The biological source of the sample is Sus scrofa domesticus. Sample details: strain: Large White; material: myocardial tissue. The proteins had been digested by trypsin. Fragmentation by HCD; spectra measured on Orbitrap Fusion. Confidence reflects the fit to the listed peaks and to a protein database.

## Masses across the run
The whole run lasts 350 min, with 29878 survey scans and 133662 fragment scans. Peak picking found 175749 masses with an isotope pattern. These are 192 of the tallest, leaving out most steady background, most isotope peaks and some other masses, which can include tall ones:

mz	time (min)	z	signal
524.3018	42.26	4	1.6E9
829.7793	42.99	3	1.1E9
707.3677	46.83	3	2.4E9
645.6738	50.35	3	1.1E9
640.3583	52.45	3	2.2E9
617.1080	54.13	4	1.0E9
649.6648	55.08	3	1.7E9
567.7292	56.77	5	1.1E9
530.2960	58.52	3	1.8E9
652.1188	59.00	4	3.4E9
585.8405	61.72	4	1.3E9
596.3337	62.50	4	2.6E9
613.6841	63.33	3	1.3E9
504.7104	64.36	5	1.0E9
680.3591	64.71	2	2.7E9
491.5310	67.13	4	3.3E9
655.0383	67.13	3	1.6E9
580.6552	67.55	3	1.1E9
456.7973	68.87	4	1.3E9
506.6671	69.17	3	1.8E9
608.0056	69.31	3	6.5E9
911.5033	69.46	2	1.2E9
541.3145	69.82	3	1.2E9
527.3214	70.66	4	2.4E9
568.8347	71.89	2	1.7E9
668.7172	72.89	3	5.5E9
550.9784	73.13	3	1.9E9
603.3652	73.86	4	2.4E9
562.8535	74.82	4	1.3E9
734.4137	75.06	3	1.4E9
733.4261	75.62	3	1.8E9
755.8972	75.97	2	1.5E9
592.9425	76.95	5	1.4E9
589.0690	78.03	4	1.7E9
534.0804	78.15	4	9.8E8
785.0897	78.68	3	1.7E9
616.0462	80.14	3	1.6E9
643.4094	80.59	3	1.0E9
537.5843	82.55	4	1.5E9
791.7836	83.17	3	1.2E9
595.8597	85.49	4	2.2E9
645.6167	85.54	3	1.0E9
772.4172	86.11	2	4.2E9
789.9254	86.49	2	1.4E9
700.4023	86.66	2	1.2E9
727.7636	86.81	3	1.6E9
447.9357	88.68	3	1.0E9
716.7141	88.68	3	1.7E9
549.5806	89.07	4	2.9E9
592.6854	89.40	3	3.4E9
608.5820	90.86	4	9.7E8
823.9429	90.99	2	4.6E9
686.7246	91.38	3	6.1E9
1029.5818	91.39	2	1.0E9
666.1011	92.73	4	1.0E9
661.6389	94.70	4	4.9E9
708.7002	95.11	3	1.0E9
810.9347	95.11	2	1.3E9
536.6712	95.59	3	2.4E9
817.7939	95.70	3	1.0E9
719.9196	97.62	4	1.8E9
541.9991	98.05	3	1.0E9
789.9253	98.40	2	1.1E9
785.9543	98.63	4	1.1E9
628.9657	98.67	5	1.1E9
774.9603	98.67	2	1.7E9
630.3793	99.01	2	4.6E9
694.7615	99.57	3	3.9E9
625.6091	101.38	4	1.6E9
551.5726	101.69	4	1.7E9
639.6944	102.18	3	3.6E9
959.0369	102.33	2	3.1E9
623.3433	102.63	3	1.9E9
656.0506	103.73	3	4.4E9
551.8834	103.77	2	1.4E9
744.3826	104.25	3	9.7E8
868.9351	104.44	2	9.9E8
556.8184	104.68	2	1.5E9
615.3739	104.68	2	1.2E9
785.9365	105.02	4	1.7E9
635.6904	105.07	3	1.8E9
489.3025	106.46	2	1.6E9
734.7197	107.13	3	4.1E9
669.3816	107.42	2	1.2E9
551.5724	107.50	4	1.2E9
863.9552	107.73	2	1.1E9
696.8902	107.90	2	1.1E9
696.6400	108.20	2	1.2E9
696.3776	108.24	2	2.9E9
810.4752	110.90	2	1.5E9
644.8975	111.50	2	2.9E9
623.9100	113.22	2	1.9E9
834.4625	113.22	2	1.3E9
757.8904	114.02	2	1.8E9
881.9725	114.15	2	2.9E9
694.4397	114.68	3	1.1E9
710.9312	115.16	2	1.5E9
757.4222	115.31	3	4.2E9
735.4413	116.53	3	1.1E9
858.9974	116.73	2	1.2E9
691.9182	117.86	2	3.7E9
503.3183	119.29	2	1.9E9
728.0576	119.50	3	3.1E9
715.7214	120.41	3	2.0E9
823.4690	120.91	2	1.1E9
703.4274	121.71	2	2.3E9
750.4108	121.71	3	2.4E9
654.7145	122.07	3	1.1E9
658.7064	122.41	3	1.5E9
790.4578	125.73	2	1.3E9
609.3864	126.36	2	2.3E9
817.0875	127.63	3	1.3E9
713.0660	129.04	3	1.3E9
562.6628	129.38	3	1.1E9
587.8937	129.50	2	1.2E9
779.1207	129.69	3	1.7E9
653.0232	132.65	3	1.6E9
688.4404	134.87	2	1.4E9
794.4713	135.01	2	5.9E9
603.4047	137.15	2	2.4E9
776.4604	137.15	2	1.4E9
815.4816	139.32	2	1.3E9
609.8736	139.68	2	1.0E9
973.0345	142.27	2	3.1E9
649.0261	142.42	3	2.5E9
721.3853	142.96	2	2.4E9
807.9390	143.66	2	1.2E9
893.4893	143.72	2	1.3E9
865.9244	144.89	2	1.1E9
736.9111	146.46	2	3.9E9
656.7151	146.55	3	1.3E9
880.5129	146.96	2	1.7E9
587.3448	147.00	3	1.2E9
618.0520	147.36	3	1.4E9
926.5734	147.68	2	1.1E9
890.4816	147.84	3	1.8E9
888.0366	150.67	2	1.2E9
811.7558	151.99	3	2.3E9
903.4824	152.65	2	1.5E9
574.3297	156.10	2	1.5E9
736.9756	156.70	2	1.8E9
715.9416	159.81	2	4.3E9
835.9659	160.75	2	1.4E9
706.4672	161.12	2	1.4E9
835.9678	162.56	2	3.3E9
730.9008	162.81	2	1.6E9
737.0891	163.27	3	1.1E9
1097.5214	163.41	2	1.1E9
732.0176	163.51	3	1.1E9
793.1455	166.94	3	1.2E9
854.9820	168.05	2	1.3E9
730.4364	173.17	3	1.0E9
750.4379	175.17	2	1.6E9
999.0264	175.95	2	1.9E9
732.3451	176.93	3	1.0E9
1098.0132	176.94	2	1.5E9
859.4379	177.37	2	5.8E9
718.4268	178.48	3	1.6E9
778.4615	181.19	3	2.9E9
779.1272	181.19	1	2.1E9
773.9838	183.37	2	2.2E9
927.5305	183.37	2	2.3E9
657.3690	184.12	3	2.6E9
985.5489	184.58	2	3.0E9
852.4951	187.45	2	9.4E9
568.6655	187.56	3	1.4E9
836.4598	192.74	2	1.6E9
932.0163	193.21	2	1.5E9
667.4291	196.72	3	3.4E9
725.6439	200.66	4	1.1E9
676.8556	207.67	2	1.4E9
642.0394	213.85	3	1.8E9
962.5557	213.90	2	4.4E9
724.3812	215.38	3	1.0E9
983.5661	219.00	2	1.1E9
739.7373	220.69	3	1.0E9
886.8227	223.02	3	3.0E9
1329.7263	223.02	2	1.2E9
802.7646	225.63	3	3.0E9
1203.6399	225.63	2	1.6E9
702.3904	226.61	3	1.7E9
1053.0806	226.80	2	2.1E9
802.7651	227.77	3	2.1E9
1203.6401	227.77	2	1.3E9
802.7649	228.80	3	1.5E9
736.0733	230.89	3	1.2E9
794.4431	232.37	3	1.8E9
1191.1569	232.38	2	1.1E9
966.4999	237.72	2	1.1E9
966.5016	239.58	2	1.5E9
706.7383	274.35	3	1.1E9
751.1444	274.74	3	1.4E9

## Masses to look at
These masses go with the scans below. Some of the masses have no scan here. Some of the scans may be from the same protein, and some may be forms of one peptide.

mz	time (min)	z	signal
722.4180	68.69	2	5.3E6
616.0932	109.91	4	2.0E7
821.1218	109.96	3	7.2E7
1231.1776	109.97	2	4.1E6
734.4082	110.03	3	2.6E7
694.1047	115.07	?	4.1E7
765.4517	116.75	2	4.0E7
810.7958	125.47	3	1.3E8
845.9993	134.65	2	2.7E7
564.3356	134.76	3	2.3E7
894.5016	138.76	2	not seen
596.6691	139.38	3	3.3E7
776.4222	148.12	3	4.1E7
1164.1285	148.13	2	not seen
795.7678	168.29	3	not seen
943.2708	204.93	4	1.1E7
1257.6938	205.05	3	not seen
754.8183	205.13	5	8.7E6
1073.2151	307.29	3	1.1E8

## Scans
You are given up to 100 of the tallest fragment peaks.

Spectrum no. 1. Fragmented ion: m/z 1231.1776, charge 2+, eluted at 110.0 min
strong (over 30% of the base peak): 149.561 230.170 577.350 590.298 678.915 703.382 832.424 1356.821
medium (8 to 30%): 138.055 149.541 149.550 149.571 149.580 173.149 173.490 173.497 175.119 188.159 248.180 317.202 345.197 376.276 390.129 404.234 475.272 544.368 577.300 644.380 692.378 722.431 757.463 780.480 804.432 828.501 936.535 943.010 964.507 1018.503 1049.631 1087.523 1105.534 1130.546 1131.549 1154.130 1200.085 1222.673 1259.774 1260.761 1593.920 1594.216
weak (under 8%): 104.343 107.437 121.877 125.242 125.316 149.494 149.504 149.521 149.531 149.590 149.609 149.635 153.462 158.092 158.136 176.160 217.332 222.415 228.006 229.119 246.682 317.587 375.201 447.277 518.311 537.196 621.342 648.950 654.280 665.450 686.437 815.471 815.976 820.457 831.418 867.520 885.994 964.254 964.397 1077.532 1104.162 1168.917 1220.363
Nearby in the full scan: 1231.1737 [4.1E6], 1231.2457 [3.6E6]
Peptide call: (tmt)-SSADLEWSPPLK(tmt)DGGSK(tmt), 0.99
Protein: Titin (A0A8D1CN76)
Labelled peaks:
DL internal 229.119
cleaved tag 230.170
b1 317.202
y1 376.276
b2 404.234
a3 447.277
b3 475.272
y4 577.350
b4 590.298
PPLK(tmt) internal 665.450
y9(2+) 678.915
y5 692.378
b5 703.382
y10(2+) 722.431
PPLK(tmt)D internal 780.480
a6 804.432
y11(2+) 815.471
y11(2+) 13C 815.976
b6 832.424
y13(2+) 936.535
b13(2+) 943.010
b7 1018.503
y6 1049.631
b8-18 1087.523
b8 1105.534
precursor-17(2+) 1222.673
y8 1259.774
y9 1356.821

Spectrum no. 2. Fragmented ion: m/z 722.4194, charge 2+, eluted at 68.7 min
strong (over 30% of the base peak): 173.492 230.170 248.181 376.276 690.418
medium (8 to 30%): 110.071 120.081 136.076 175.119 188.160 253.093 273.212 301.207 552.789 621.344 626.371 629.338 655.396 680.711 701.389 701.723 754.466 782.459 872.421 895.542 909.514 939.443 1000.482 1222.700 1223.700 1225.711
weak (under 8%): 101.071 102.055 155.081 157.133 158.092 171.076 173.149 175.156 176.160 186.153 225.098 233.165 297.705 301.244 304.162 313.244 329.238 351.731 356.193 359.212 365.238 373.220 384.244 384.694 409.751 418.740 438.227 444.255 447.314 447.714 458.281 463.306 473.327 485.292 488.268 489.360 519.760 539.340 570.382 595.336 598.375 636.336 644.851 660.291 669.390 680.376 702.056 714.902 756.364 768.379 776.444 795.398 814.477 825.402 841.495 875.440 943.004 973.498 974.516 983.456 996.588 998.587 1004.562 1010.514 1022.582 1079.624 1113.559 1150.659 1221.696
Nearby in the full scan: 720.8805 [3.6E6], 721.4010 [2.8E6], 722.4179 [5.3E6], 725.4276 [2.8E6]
Peptide call: (tmt)-AM(ox)TLGVSYK(tmt), 0.90
Protein: Titin (A0A8D1CN76)
Labelled peaks:
imm. Y 136.076
cleaved tag 230.170
a1 273.212
b1 301.207
y1 376.276
b2-64 384.244
b3-64 485.292
y2 539.340
b4-64 598.375
y3 626.371
b5-64 655.396
precursor-64(2+) 690.418
b5-18 701.389
b6-64 754.466
y5 782.459
b7-64 841.495
y6 895.542
y7 996.588
b8-64 1004.562
y8-64 1079.624

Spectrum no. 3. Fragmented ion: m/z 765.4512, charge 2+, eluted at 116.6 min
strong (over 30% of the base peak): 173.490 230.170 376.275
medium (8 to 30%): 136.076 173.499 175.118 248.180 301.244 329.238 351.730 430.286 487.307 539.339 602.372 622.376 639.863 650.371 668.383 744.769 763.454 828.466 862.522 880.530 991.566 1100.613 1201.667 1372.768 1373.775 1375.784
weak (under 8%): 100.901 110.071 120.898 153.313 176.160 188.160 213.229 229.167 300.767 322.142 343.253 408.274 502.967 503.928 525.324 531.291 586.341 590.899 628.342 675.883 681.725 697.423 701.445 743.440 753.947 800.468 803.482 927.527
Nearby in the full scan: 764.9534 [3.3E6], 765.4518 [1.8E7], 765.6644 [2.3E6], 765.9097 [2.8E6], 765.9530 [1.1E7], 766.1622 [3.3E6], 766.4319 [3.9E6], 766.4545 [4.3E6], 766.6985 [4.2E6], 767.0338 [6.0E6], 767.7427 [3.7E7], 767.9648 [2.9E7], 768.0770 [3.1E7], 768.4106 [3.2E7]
Peptide call: (tmt)-VTGYIVEYK(tmt), 0.99
Protein: Titin (A0A8D1CN76)
Labelled peaks:
imm. Y 136.076
cleaved tag 230.170
a1 301.244
TGY internal 322.142
b1 329.238
y1 376.275
b2 430.286
b3 487.307
y2 539.339
a4 622.376
b4 650.371
y3 668.383
b5 763.454
b6 862.522
y5 880.530
b7 991.566
y7 1100.613
y8 1201.667

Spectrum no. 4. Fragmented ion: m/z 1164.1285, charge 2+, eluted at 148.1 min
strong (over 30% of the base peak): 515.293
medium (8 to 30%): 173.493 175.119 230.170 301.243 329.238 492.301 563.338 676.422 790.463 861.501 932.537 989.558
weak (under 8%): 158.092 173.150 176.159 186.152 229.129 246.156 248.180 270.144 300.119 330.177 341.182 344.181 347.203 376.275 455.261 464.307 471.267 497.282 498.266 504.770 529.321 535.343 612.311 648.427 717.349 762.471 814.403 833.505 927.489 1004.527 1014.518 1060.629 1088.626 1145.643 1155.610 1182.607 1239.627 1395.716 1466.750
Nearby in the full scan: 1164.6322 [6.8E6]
Peptide call: (tmt)-VYAINAAGVGPASLPSDPATAR, 0.99
Protein: Titin (A0A8D1CN76)
Labelled peaks:
y1-17 158.092
y1 175.119
y2-17 229.129
cleaved tag 230.170
y2 246.156
PAT internal 270.144
PSD internal 300.119
a1 301.243
b1 329.238
y3-17 330.177
PATA internal 341.182
y3 347.203
a2 464.307
b2 492.301
y5-18 497.282
y5-17 498.266
y5 515.293
a3 535.343
b3 563.338
y6-18 612.311
a4 648.427
b4 676.422
y7 717.349
a5 762.471
b5 790.463
y8 814.403
a6 833.505
b6 861.501
y9 927.489
b7 932.537
b8 989.558
y10 1014.518
a9 1060.629
b9 1088.626
b10 1145.643
precursor-17(2+) 1155.610
y12 1182.607
y13 1239.627
y15 1395.716
y16 1466.750

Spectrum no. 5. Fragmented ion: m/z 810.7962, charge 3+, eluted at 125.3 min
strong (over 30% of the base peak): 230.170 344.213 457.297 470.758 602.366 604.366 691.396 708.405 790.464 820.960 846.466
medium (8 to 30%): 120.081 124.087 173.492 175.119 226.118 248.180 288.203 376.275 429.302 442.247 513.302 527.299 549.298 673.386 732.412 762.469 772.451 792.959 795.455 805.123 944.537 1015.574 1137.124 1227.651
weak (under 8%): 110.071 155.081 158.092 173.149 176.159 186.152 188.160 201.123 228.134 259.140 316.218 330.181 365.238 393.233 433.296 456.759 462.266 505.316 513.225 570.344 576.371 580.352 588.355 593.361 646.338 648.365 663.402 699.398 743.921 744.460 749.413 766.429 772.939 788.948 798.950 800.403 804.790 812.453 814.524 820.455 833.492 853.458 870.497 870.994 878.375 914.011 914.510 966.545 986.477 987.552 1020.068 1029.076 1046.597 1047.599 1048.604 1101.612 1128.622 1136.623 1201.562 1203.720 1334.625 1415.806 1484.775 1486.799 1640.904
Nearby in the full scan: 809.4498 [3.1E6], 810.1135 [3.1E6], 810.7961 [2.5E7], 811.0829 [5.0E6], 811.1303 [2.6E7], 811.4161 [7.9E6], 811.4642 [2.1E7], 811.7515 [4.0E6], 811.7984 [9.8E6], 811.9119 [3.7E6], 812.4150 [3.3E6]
Peptide call: (tmt)-NLFSVPGAPDK(tmt)PTVSSVTR, 0.99
Protein: Titin (A0A8D1CN76)
Labelled peaks:
imm. F 120.081
PG internal 155.081
y1-17 158.092
y1 175.119
TV internal 201.123
PGA internal 226.118
cleaved tag 230.170
y2-17 259.140
a1 316.218
b1 344.213
a2 429.302
b2 457.297
y4 462.266
y5 549.298
PDK(tmt) internal 570.344
a3 576.371
y9-18(2+) 593.361
y9(2+) 602.366
b3 604.366
y6 648.365
a4 663.402
b4-18 673.386
b4 691.396
y11-18(2+) 699.398
y11(2+) 708.405
y12(2+) 743.921
y7 749.413
a5 762.469
b5-18 772.451
b5 790.464
b11(2+) 792.959
PGAPDK(tmt) internal 795.455
precursor-18(3+) 804.790
precursor-17(3+) 805.123
y14-17(2+) 812.453
y14(2+) 820.960
y8 846.466
y15(2+) 870.497
y15(2+) 13C 870.994
y16(2+) 914.011
y16(2+) 13C 914.510
b7 944.537
y17(2+) 987.552
b8 1015.574
b16-17(2+) 1020.068
y9 1203.720
b10 1227.651
y11 1415.806
y14 1640.904

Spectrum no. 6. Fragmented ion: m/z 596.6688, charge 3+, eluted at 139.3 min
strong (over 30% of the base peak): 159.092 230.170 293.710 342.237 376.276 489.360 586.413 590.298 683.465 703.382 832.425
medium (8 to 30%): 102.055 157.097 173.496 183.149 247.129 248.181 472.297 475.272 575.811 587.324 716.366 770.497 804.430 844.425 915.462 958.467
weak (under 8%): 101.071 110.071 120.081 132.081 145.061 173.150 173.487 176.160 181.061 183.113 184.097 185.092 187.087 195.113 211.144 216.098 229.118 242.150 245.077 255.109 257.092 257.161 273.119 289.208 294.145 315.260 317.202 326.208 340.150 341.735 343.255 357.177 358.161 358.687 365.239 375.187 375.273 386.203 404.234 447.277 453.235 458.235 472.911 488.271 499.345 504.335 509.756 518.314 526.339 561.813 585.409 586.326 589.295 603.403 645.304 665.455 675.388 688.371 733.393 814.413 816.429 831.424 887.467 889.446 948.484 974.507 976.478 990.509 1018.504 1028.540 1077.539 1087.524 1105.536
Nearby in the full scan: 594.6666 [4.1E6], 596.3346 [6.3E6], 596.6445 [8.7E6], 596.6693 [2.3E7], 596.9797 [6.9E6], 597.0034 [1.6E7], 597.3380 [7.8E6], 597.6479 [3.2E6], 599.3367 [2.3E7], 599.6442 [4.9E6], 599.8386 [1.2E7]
Compared with scan 1, the neutral mass is about 673.36 Da lighter. The peaks in common include scan 1's b2, b3, b4, b5, b6, b7, b8 and y1. Moved by the same mass, divided by the ion's charge: that scan's y8 to 586.413 (y3 here), y9 to 683.465 (y4 here), y9(2+) to 342.237 (y4(2+) here).
Peptide call: (tmt)-SSADLEWSPPLK(tmt), 0.99
Protein: Titin (A0A8D1CN76)
Labelled peaks:
imm. E 102.055
SP-28 internal 157.097
imm. W 159.092
PL-28 internal 183.149
SP internal 185.092
PP internal 195.113
PL internal 211.144
DL internal 229.118
cleaved tag 230.170
a1 289.208
y3(2+) 293.710
b1 317.202
DLE-18 internal 340.150
y4(2+) 342.237
DLE internal 358.161
y1 376.276
b2 404.234
a3 447.277
b3 475.272
y2 489.360
y3 586.413
b4 590.298
y4-18 665.455
a5 675.388
y4 683.465
b5 703.382
y5 770.497
a6 804.430
b6-18 814.413
b6 832.425
a7 990.509
b7 1018.504
a8 1077.539
b8-18 1087.524
b8 1105.536

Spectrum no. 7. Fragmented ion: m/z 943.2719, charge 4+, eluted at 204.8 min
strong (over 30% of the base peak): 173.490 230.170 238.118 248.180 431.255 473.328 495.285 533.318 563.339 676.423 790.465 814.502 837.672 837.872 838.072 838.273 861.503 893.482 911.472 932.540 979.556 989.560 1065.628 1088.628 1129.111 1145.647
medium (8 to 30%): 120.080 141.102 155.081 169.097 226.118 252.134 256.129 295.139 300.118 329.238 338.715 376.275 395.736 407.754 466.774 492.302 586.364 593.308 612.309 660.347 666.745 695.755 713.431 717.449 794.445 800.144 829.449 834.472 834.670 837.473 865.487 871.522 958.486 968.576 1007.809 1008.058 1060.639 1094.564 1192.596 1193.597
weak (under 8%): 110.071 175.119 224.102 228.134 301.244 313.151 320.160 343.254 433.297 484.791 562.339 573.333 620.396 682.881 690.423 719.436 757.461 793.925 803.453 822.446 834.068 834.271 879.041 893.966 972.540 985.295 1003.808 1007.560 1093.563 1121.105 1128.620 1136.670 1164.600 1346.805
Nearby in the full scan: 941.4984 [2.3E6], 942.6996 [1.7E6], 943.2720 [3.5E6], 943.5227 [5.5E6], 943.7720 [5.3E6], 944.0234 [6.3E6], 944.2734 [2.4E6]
Compared with scan 4, the neutral mass is about 1442.82 Da heavier. Recurring here: scan 4's b3, b4, b5, b6, b7, b8, b9 and b10.
Peptide call: (tmt)-VYAINAAGVGPASLPSDPATARDPIAPPGPPFPK(tmt), 0.99
Protein: Titin (A0A8D1CN76)
Labelled peaks:
imm. F 120.080
PA-28 internal 141.102
GP internal 155.081
PA internal 169.097
GPA internal 226.118
IN internal 228.134
cleaved tag 230.170
PAS-18 internal 238.118
PPG internal 252.134
PAS internal 256.129
PSD internal 300.118
a1 301.244
GPAS internal 313.151
b1 329.238
y1 376.275
y5(2+) 407.754
y2 473.328
y7(2+) 484.791
b2 492.302
y8(2+) 533.318
b3 563.339
PPGPPF internal 593.308
PATARD internal 612.309
y3 620.396
b4 676.423
y4 717.449
b5 790.465
y5 814.502
b6 861.503
y6 871.522
b7 932.540
y7 968.576
b8-17 972.540
y17(2+) 979.556
b8 989.560
a9 1060.639
y8 1065.628
b9 1088.628
b10-17 1128.620
y20(2+) 1129.111
y9 1136.670
b10 1145.647
y11 1346.805

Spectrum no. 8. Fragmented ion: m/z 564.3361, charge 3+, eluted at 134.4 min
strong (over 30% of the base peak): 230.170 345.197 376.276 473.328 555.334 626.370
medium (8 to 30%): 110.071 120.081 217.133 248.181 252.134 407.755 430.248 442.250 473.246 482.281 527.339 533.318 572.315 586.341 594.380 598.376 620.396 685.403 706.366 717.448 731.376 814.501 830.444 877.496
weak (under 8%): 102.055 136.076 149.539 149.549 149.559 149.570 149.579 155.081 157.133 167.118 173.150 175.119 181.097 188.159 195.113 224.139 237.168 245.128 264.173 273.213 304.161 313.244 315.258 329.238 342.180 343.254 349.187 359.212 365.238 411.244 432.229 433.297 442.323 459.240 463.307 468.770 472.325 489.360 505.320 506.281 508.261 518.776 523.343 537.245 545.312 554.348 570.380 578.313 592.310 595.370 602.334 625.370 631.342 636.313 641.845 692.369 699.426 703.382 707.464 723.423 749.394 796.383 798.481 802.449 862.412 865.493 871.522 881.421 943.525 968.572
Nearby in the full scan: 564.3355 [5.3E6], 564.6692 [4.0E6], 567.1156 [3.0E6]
Compared with scan 7, this peptide measures about 2079.07 Da lighter. Recurring here: scan 7's y2, y3, y4, y5, y5(2+), y6, y7 and y8(2+).
Peptide call: (tmt)-DPIAPPGPPFPK(tmt), 0.99
Protein: Titin (A0A8D1CN76)
Labelled peaks:
imm. F 120.081
PG internal 155.081
PP-28 internal 167.118
PP internal 195.113
PF-28 internal 217.133
cleaved tag 230.170
y2(2+) 237.168
PF internal 245.128
PPG internal 252.134
PPF internal 342.180
b1 345.197
PPGP internal 349.187
y1 376.276
y5(2+) 407.755
b2 442.250
y2 473.328
a3 527.339
y8(2+) 533.318
b3 555.334
a4 598.376
y3 620.396
b4 626.370
y4 717.448
b5 723.423
y5 814.501
y6 871.522
b7 877.496
y7 968.572

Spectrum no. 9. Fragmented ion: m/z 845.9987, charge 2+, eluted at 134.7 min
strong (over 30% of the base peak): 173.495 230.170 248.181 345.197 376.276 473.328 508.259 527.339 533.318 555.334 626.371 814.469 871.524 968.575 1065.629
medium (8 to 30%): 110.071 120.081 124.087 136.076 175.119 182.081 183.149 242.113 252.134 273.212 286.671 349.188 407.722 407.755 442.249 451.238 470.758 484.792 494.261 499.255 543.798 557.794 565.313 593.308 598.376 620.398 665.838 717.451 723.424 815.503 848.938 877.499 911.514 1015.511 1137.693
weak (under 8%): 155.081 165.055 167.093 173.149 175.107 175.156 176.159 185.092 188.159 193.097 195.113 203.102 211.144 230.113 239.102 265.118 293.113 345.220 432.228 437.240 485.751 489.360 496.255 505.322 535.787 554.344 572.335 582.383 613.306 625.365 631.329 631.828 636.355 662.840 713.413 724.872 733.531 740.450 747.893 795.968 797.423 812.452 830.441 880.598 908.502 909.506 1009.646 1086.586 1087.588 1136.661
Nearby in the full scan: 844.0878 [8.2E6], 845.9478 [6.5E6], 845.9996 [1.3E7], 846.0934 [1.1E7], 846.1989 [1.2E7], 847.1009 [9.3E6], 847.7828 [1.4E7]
Same neutral mass as scan 8, at another charge and at about the same time. Shared peaks include scan 8's b7, y1, y2, y3, y4, y6, y7 and y8(2+).
Peptide call: (tmt)-DPIAPPGPPFPK(tmt), 0.99
Protein: Titin (A0A8D1CN76)
Labelled peaks:
imm. F 120.081
PG internal 155.081
PI-28 internal 183.149
PP internal 195.113
PI internal 211.144
cleaved tag 230.170
PPG internal 252.134
b1 345.197
PPGP internal 349.188
y1 376.276
b2 442.249
y2 473.328
y7(2+) 484.792
PGPPF internal 496.255
a3 527.339
y8(2+) 533.318
b3 555.334
PPGPPF internal 593.308
a4 598.376
y3 620.398
b4 626.371
y4 717.451
b5 723.424
y6 871.524
b7 877.499
y7 968.575
y8 1065.629
y9 1136.661

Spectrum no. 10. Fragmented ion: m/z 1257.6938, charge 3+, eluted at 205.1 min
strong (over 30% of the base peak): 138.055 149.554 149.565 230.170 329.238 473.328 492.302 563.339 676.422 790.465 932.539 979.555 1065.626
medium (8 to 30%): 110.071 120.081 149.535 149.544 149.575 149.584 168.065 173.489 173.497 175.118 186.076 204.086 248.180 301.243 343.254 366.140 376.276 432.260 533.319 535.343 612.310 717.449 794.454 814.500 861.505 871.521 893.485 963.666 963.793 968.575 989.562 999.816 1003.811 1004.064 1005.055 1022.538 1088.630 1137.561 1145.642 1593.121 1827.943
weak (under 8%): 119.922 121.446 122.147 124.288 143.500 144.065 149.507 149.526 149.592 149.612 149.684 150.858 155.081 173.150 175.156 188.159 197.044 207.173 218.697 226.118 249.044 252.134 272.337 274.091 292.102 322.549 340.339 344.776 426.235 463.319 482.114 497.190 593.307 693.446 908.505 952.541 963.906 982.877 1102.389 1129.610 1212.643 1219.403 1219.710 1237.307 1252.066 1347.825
Peptide call: (tmt)-VYAINAAGVGPASLPSDPATARDPIAPPGPPFPK(tmt) isolated at M+1, 0.99
Protein: Titin (A0A8D1CN76)
Labelled peaks:
imm. F 120.081
GP internal 155.081
GPA internal 226.118
cleaved tag 230.170
PPG internal 252.134
a1 301.243
b1 329.238
y1 376.276
y2 473.328
b2 492.302
y8(2+) 533.319
a3 535.343
b3 563.339
PPGPPF internal 593.307
PATARD internal 612.310
b4 676.422
y4 717.449
b5 790.465
y5 814.500
b6 861.505
y6 871.521
b7 932.539
y7 968.575
y17(2+) 979.555
b8 989.562
y8 1065.626
b9 1088.630
b10 1145.642
b23(2+) 1212.643

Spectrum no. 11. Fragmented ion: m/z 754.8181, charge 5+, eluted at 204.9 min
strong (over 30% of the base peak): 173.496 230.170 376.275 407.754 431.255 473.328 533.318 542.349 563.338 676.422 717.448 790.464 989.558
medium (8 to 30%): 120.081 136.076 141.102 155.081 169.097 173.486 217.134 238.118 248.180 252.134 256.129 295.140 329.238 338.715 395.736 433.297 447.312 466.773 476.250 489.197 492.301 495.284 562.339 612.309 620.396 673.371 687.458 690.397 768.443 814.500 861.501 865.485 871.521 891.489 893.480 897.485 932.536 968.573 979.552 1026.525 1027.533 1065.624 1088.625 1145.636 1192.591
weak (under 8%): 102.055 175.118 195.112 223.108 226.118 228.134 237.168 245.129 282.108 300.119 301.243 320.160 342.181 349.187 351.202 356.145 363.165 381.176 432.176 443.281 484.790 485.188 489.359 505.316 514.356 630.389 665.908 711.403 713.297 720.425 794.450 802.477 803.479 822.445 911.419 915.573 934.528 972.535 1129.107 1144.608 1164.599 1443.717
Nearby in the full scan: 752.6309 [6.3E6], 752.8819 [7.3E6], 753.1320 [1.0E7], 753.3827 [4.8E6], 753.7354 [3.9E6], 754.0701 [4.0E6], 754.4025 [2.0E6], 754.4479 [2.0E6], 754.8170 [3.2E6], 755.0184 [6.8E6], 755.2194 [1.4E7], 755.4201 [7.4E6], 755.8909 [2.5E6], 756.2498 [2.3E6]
The same neutral mass as scan 7, in a different charge state and at about the same time. Shared peaks include scan 7's y5(2+), y6, y7, y7(2+), y8, y8(2+), y17(2+) and y20(2+).
Peptide call: (tmt)-VYAINAAGVGPASLPSDPATARDPIAPPGPPFPK(tmt), 0.99
Protein: Titin (A0A8D1CN76)
Labelled peaks:
imm. F 120.081
imm. Y 136.076
PA-28 internal 141.102
GP internal 155.081
PA internal 169.097
PP internal 195.112
PF-28 internal 217.134
GPA internal 226.118
IN internal 228.134
cleaved tag 230.170
y2(2+) 237.168
PAS-18 internal 238.118
PF internal 245.129
PPG internal 252.134
PAS internal 256.129
PSD-18 internal 282.108
PSD internal 300.119
a1 301.243
b1 329.238
PPF internal 342.181
PPGP internal 349.187
y1 376.275
y5(2+) 407.754
y2 473.328
y7(2+) 484.790
b2 492.301
y8(2+) 533.318
b3 563.338
PATARD internal 612.309
y3 620.396
b4 676.422
y4 717.448
b5 790.464
y5 814.500
b6 861.501
y6 871.521
b7 932.536
y7 968.573
b8-17 972.535
y17(2+) 979.552
b8 989.558
y8 1065.624
b9 1088.625
y20(2+) 1129.107

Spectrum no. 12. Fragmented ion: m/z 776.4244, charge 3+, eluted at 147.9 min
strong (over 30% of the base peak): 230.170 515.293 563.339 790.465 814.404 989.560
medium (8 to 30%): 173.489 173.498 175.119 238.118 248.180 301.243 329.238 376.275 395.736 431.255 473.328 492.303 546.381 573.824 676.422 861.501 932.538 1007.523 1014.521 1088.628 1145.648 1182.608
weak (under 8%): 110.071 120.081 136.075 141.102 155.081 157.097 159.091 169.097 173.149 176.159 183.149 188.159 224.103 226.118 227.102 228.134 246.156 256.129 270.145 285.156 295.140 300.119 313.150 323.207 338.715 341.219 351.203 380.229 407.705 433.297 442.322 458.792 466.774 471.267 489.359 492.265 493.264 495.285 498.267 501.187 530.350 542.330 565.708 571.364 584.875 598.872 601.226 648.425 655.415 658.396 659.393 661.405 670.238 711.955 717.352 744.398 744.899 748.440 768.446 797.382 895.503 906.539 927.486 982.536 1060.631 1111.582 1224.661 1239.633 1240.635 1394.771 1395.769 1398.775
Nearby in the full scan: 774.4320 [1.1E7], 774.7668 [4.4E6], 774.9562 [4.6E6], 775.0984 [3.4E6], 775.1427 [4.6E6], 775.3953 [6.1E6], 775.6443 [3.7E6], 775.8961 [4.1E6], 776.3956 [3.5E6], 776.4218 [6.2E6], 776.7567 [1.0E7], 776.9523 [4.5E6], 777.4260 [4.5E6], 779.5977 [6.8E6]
The same neutral mass as scan 4, at another charge and at about the same time. The peaks in common include that scan's y2, y5, y7, y8, y9, y10, y12 and y13.
Peptide call: (tmt)-VYAINAAGVGPASLPSDPATAR, 0.99
Protein: Titin (A0A8D1CN76)
Labelled peaks:
imm. Y 136.075
PA-28 internal 141.102
GP internal 155.081
GV internal 157.097
PA internal 169.097
y1 175.119
GPA internal 226.118
IN internal 228.134
cleaved tag 230.170
PAS-18 internal 238.118
y2 246.156
PAS internal 256.129
PAT internal 270.145
AGVG internal 285.156
PSD internal 300.119
a1 301.243
GPAS internal 313.150
b1 329.238
y8(2+) 407.705
b2 492.303
y5-17 498.267
y5 515.293
b3 563.339
a4 648.425
b4 676.422
y7 717.352
b5 790.465
y8-17 797.382
y8 814.404
b6 861.501
y9 927.486
b7 932.538
b8 989.560
y10 1014.521
a9 1060.631
b9 1088.628
b10 1145.648
y12 1182.608
y13 1239.633
y13 13C 1240.635

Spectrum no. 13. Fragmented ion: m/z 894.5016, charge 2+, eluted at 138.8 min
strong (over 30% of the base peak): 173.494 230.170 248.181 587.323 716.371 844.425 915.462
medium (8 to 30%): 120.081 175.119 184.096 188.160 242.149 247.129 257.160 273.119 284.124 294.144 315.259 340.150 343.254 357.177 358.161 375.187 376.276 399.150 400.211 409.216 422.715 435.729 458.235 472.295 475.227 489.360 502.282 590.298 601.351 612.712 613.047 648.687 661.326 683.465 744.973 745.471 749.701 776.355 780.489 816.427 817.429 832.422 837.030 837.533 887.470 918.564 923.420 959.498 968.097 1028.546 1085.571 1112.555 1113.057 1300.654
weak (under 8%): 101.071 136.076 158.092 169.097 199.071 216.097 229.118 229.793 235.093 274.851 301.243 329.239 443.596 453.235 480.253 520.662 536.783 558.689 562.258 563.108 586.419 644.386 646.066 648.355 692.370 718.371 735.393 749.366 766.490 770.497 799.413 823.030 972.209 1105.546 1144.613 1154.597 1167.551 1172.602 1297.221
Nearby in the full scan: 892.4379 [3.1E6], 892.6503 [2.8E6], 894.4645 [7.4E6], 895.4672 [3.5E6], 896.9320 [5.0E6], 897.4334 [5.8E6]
The same neutral mass as scan 6, at another charge and at about the same time. Shared peaks include scan 6's b4, b6, b8, y1, y2, y3, y4 and y5.
Peptide call: (tmt)-SSADLEWSPPLK(tmt), 0.90
Protein: Titin (A0A8D1CN76)
Labelled peaks:
cleaved tag 230.170
y1 376.276
y2 489.360
y3 586.419
b4 590.298
y4 683.465
y5 770.497
b6 832.422
b8 1105.546

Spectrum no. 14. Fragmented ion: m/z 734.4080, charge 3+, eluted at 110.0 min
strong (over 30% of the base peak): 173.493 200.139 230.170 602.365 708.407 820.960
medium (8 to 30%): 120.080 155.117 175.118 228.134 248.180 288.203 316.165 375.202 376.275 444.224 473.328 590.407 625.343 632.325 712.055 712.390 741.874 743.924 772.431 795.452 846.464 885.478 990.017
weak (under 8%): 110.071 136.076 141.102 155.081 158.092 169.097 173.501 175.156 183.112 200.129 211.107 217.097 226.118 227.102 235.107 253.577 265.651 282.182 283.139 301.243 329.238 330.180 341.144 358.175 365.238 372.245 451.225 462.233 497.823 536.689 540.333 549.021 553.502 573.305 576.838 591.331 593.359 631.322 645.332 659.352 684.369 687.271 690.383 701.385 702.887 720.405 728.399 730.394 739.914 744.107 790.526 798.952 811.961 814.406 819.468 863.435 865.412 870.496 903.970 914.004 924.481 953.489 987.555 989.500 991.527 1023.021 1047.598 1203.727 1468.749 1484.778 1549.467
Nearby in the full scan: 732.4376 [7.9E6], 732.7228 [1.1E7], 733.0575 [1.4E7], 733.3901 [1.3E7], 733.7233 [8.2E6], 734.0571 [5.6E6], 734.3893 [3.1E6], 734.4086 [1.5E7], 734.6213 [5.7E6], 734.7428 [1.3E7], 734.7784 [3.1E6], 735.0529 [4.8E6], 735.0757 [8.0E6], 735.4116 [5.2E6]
Compared with scan 5, the neutral mass is about 229.16 Da lighter. Shared peaks include scan 5's y1, y8, y9, y9(2+), y11(2+), y12(2+), y14(2+) and y17(2+). Shifted by that mass: that scan's b2 to 228.134, b3 to 375.202, b4 to 462.233.
Peptide call: NLFSVPGAPDK(tmt)PTVSSVTR, 0.99
Protein: Titin (A0A8D1CN76)
Labelled peaks:
imm. F 120.080
AP-28 internal 141.102
PG internal 155.081
y1-17 158.092
AP internal 169.097
y1 175.118
a2 200.139
b2-17 211.107
FS-18 internal 217.097
PGA internal 226.118
b2 228.134
cleaved tag 230.170
FS internal 235.107
GAPD internal 341.144
b3-17 358.175
b3 375.202
b4-18 444.224
b4 462.233
y9-18(2+) 593.359
y9(2+) 602.365
y11(2+) 708.407
precursor-18(3+) 728.399
y12(2+) 743.924
y13(2+) 772.431
PGAPDK(tmt) internal 795.452
y14-18(2+) 811.961
y14(2+) 820.960
y8 846.464
b16(2+) 914.004
y17(2+) 987.555
y9 1203.727

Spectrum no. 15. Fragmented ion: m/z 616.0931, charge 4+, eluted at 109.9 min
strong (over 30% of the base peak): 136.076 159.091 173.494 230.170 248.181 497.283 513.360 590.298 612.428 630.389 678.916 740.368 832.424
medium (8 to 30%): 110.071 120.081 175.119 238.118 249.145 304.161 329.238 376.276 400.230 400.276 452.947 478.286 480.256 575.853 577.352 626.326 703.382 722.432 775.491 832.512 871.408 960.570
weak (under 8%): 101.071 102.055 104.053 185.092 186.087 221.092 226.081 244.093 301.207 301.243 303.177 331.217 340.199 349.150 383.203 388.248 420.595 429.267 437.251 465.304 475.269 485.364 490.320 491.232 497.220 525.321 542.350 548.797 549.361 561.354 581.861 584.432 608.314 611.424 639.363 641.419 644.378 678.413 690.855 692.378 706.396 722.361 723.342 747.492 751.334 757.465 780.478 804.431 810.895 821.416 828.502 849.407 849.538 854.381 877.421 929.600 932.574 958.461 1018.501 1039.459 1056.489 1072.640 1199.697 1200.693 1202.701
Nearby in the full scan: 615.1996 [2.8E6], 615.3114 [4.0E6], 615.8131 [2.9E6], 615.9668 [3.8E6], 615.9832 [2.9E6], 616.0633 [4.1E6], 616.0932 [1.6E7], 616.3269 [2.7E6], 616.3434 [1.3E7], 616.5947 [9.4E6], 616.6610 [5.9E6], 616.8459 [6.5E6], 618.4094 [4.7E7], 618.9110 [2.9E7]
Same neutral mass as scan 1, in a different charge state and at about the same time. Recurring here: scan 1's b5, b6, b7, y1, y4, y5, y9(2+) and y10(2+).
Peptide call: (tmt)-SSADLEWSPPLK(tmt)DGGSK(tmt), 0.99
Protein: Titin (A0A8D1CN76)
Labelled peaks:
imm. E 102.055
imm. W 159.091
cleaved tag 230.170
y1 376.276
y7(3+) 388.248
y8(3+) 420.595
y9(3+) 452.947
b3 475.269
y6(2+) 525.321
y4 577.352
y7(2+) 581.861
b4 590.298
y8(2+) 630.389
y9(2+) 678.916
y5 692.378
b5 703.382
y10(2+) 722.432
PPLK(tmt)D internal 780.478
a6 804.431
b6 832.424
b7 1018.501

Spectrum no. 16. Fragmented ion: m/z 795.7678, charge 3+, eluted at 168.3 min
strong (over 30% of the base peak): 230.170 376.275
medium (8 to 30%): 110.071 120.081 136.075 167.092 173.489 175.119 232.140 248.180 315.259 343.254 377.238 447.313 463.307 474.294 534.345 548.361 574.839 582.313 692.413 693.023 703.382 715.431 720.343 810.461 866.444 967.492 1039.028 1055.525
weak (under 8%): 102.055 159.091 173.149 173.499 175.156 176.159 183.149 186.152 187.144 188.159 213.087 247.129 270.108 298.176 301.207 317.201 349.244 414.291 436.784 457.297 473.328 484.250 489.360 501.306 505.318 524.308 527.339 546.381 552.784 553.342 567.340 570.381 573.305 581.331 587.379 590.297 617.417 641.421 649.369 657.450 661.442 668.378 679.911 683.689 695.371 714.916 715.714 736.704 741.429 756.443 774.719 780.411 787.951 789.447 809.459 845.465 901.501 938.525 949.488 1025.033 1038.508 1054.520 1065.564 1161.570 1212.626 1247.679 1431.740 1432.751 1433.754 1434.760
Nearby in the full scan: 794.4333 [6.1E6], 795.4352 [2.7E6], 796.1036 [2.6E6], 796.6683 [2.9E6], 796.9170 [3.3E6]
Peptide call: (tmt)-SDTGLYTITAVN(deam)NLGTASK(tmt), 0.55; else (tmt)-SDTGLYTITAVNN(deam)LGTASK(tmt), 0.35
Protein: Titin (A0A8D1CN76)
Labelled peaks for the leading candidate:
imm. Y 136.075
cleaved tag 230.170
b1 317.201
y1 376.275
y2 463.307
y3 534.345
b4 590.297
y5 692.413
b5 703.382
b6 866.444
b7-18 949.488
b7 967.492

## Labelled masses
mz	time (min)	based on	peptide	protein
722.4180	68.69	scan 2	(tmt)-AM(ox)TLGVSYK(tmt)	Titin (A0A8D1CN76)
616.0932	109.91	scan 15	(tmt)-SSADLEWSPPLK(tmt)DGGSK(tmt)	Titin (A0A8D1CN76)
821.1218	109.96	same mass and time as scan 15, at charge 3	(tmt)-SSADLEWSPPLK(tmt)DGGSK(tmt)	Titin (A0A8D1CN76)
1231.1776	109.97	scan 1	(tmt)-SSADLEWSPPLK(tmt)DGGSK(tmt)	Titin (A0A8D1CN76)
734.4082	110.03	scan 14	NLFSVPGAPDK(tmt)PTVSSVTR	Titin (A0A8D1CN76)
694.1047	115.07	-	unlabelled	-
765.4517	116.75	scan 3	(tmt)-VTGYIVEYK(tmt)	Titin (A0A8D1CN76)
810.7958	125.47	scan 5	(tmt)-NLFSVPGAPDK(tmt)PTVSSVTR	Titin (A0A8D1CN76)
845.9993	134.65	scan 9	(tmt)-DPIAPPGPPFPK(tmt)	Titin (A0A8D1CN76)
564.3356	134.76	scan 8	(tmt)-DPIAPPGPPFPK(tmt)	Titin (A0A8D1CN76)
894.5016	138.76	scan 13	(tmt)-SSADLEWSPPLK(tmt)	Titin (A0A8D1CN76)
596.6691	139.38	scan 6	(tmt)-SSADLEWSPPLK(tmt)	Titin (A0A8D1CN76)
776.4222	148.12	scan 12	(tmt)-VYAINAAGVGPASLPSDPATAR	Titin (A0A8D1CN76)
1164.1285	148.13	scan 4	(tmt)-VYAINAAGVGPASLPSDPATAR	Titin (A0A8D1CN76)
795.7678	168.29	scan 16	(tmt)-SDTGLYTITAVN(deam)NLGTASK(tmt) (uncertain)	Titin (A0A8D1CN76)
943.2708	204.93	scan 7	(tmt)-VYAINAAGVGPASLPSDPATARDPIAPPGPPFPK(tmt)	Titin (A0A8D1CN76)
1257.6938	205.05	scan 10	(tmt)-VYAINAAGVGPASLPSDPATARDPIAPPGPPFPK(tmt) isolated at M+1	Titin (A0A8D1CN76)
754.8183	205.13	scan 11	(tmt)-VYAINAAGVGPASLPSDPATARDPIAPPGPPFPK(tmt)	Titin (A0A8D1CN76)
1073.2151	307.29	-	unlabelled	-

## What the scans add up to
- Scans 1, 2, 3, 4, 5, 6, 7, 8, 9, 10, 11, 12, 13, 14, 15 and 16: 9 peptides of Titin (A0A8D1CN76). These scans cover residues 9786-9804, 9909-9927, 9970-9978, 9992-10025 and 10032-10057 of its 27023 residues.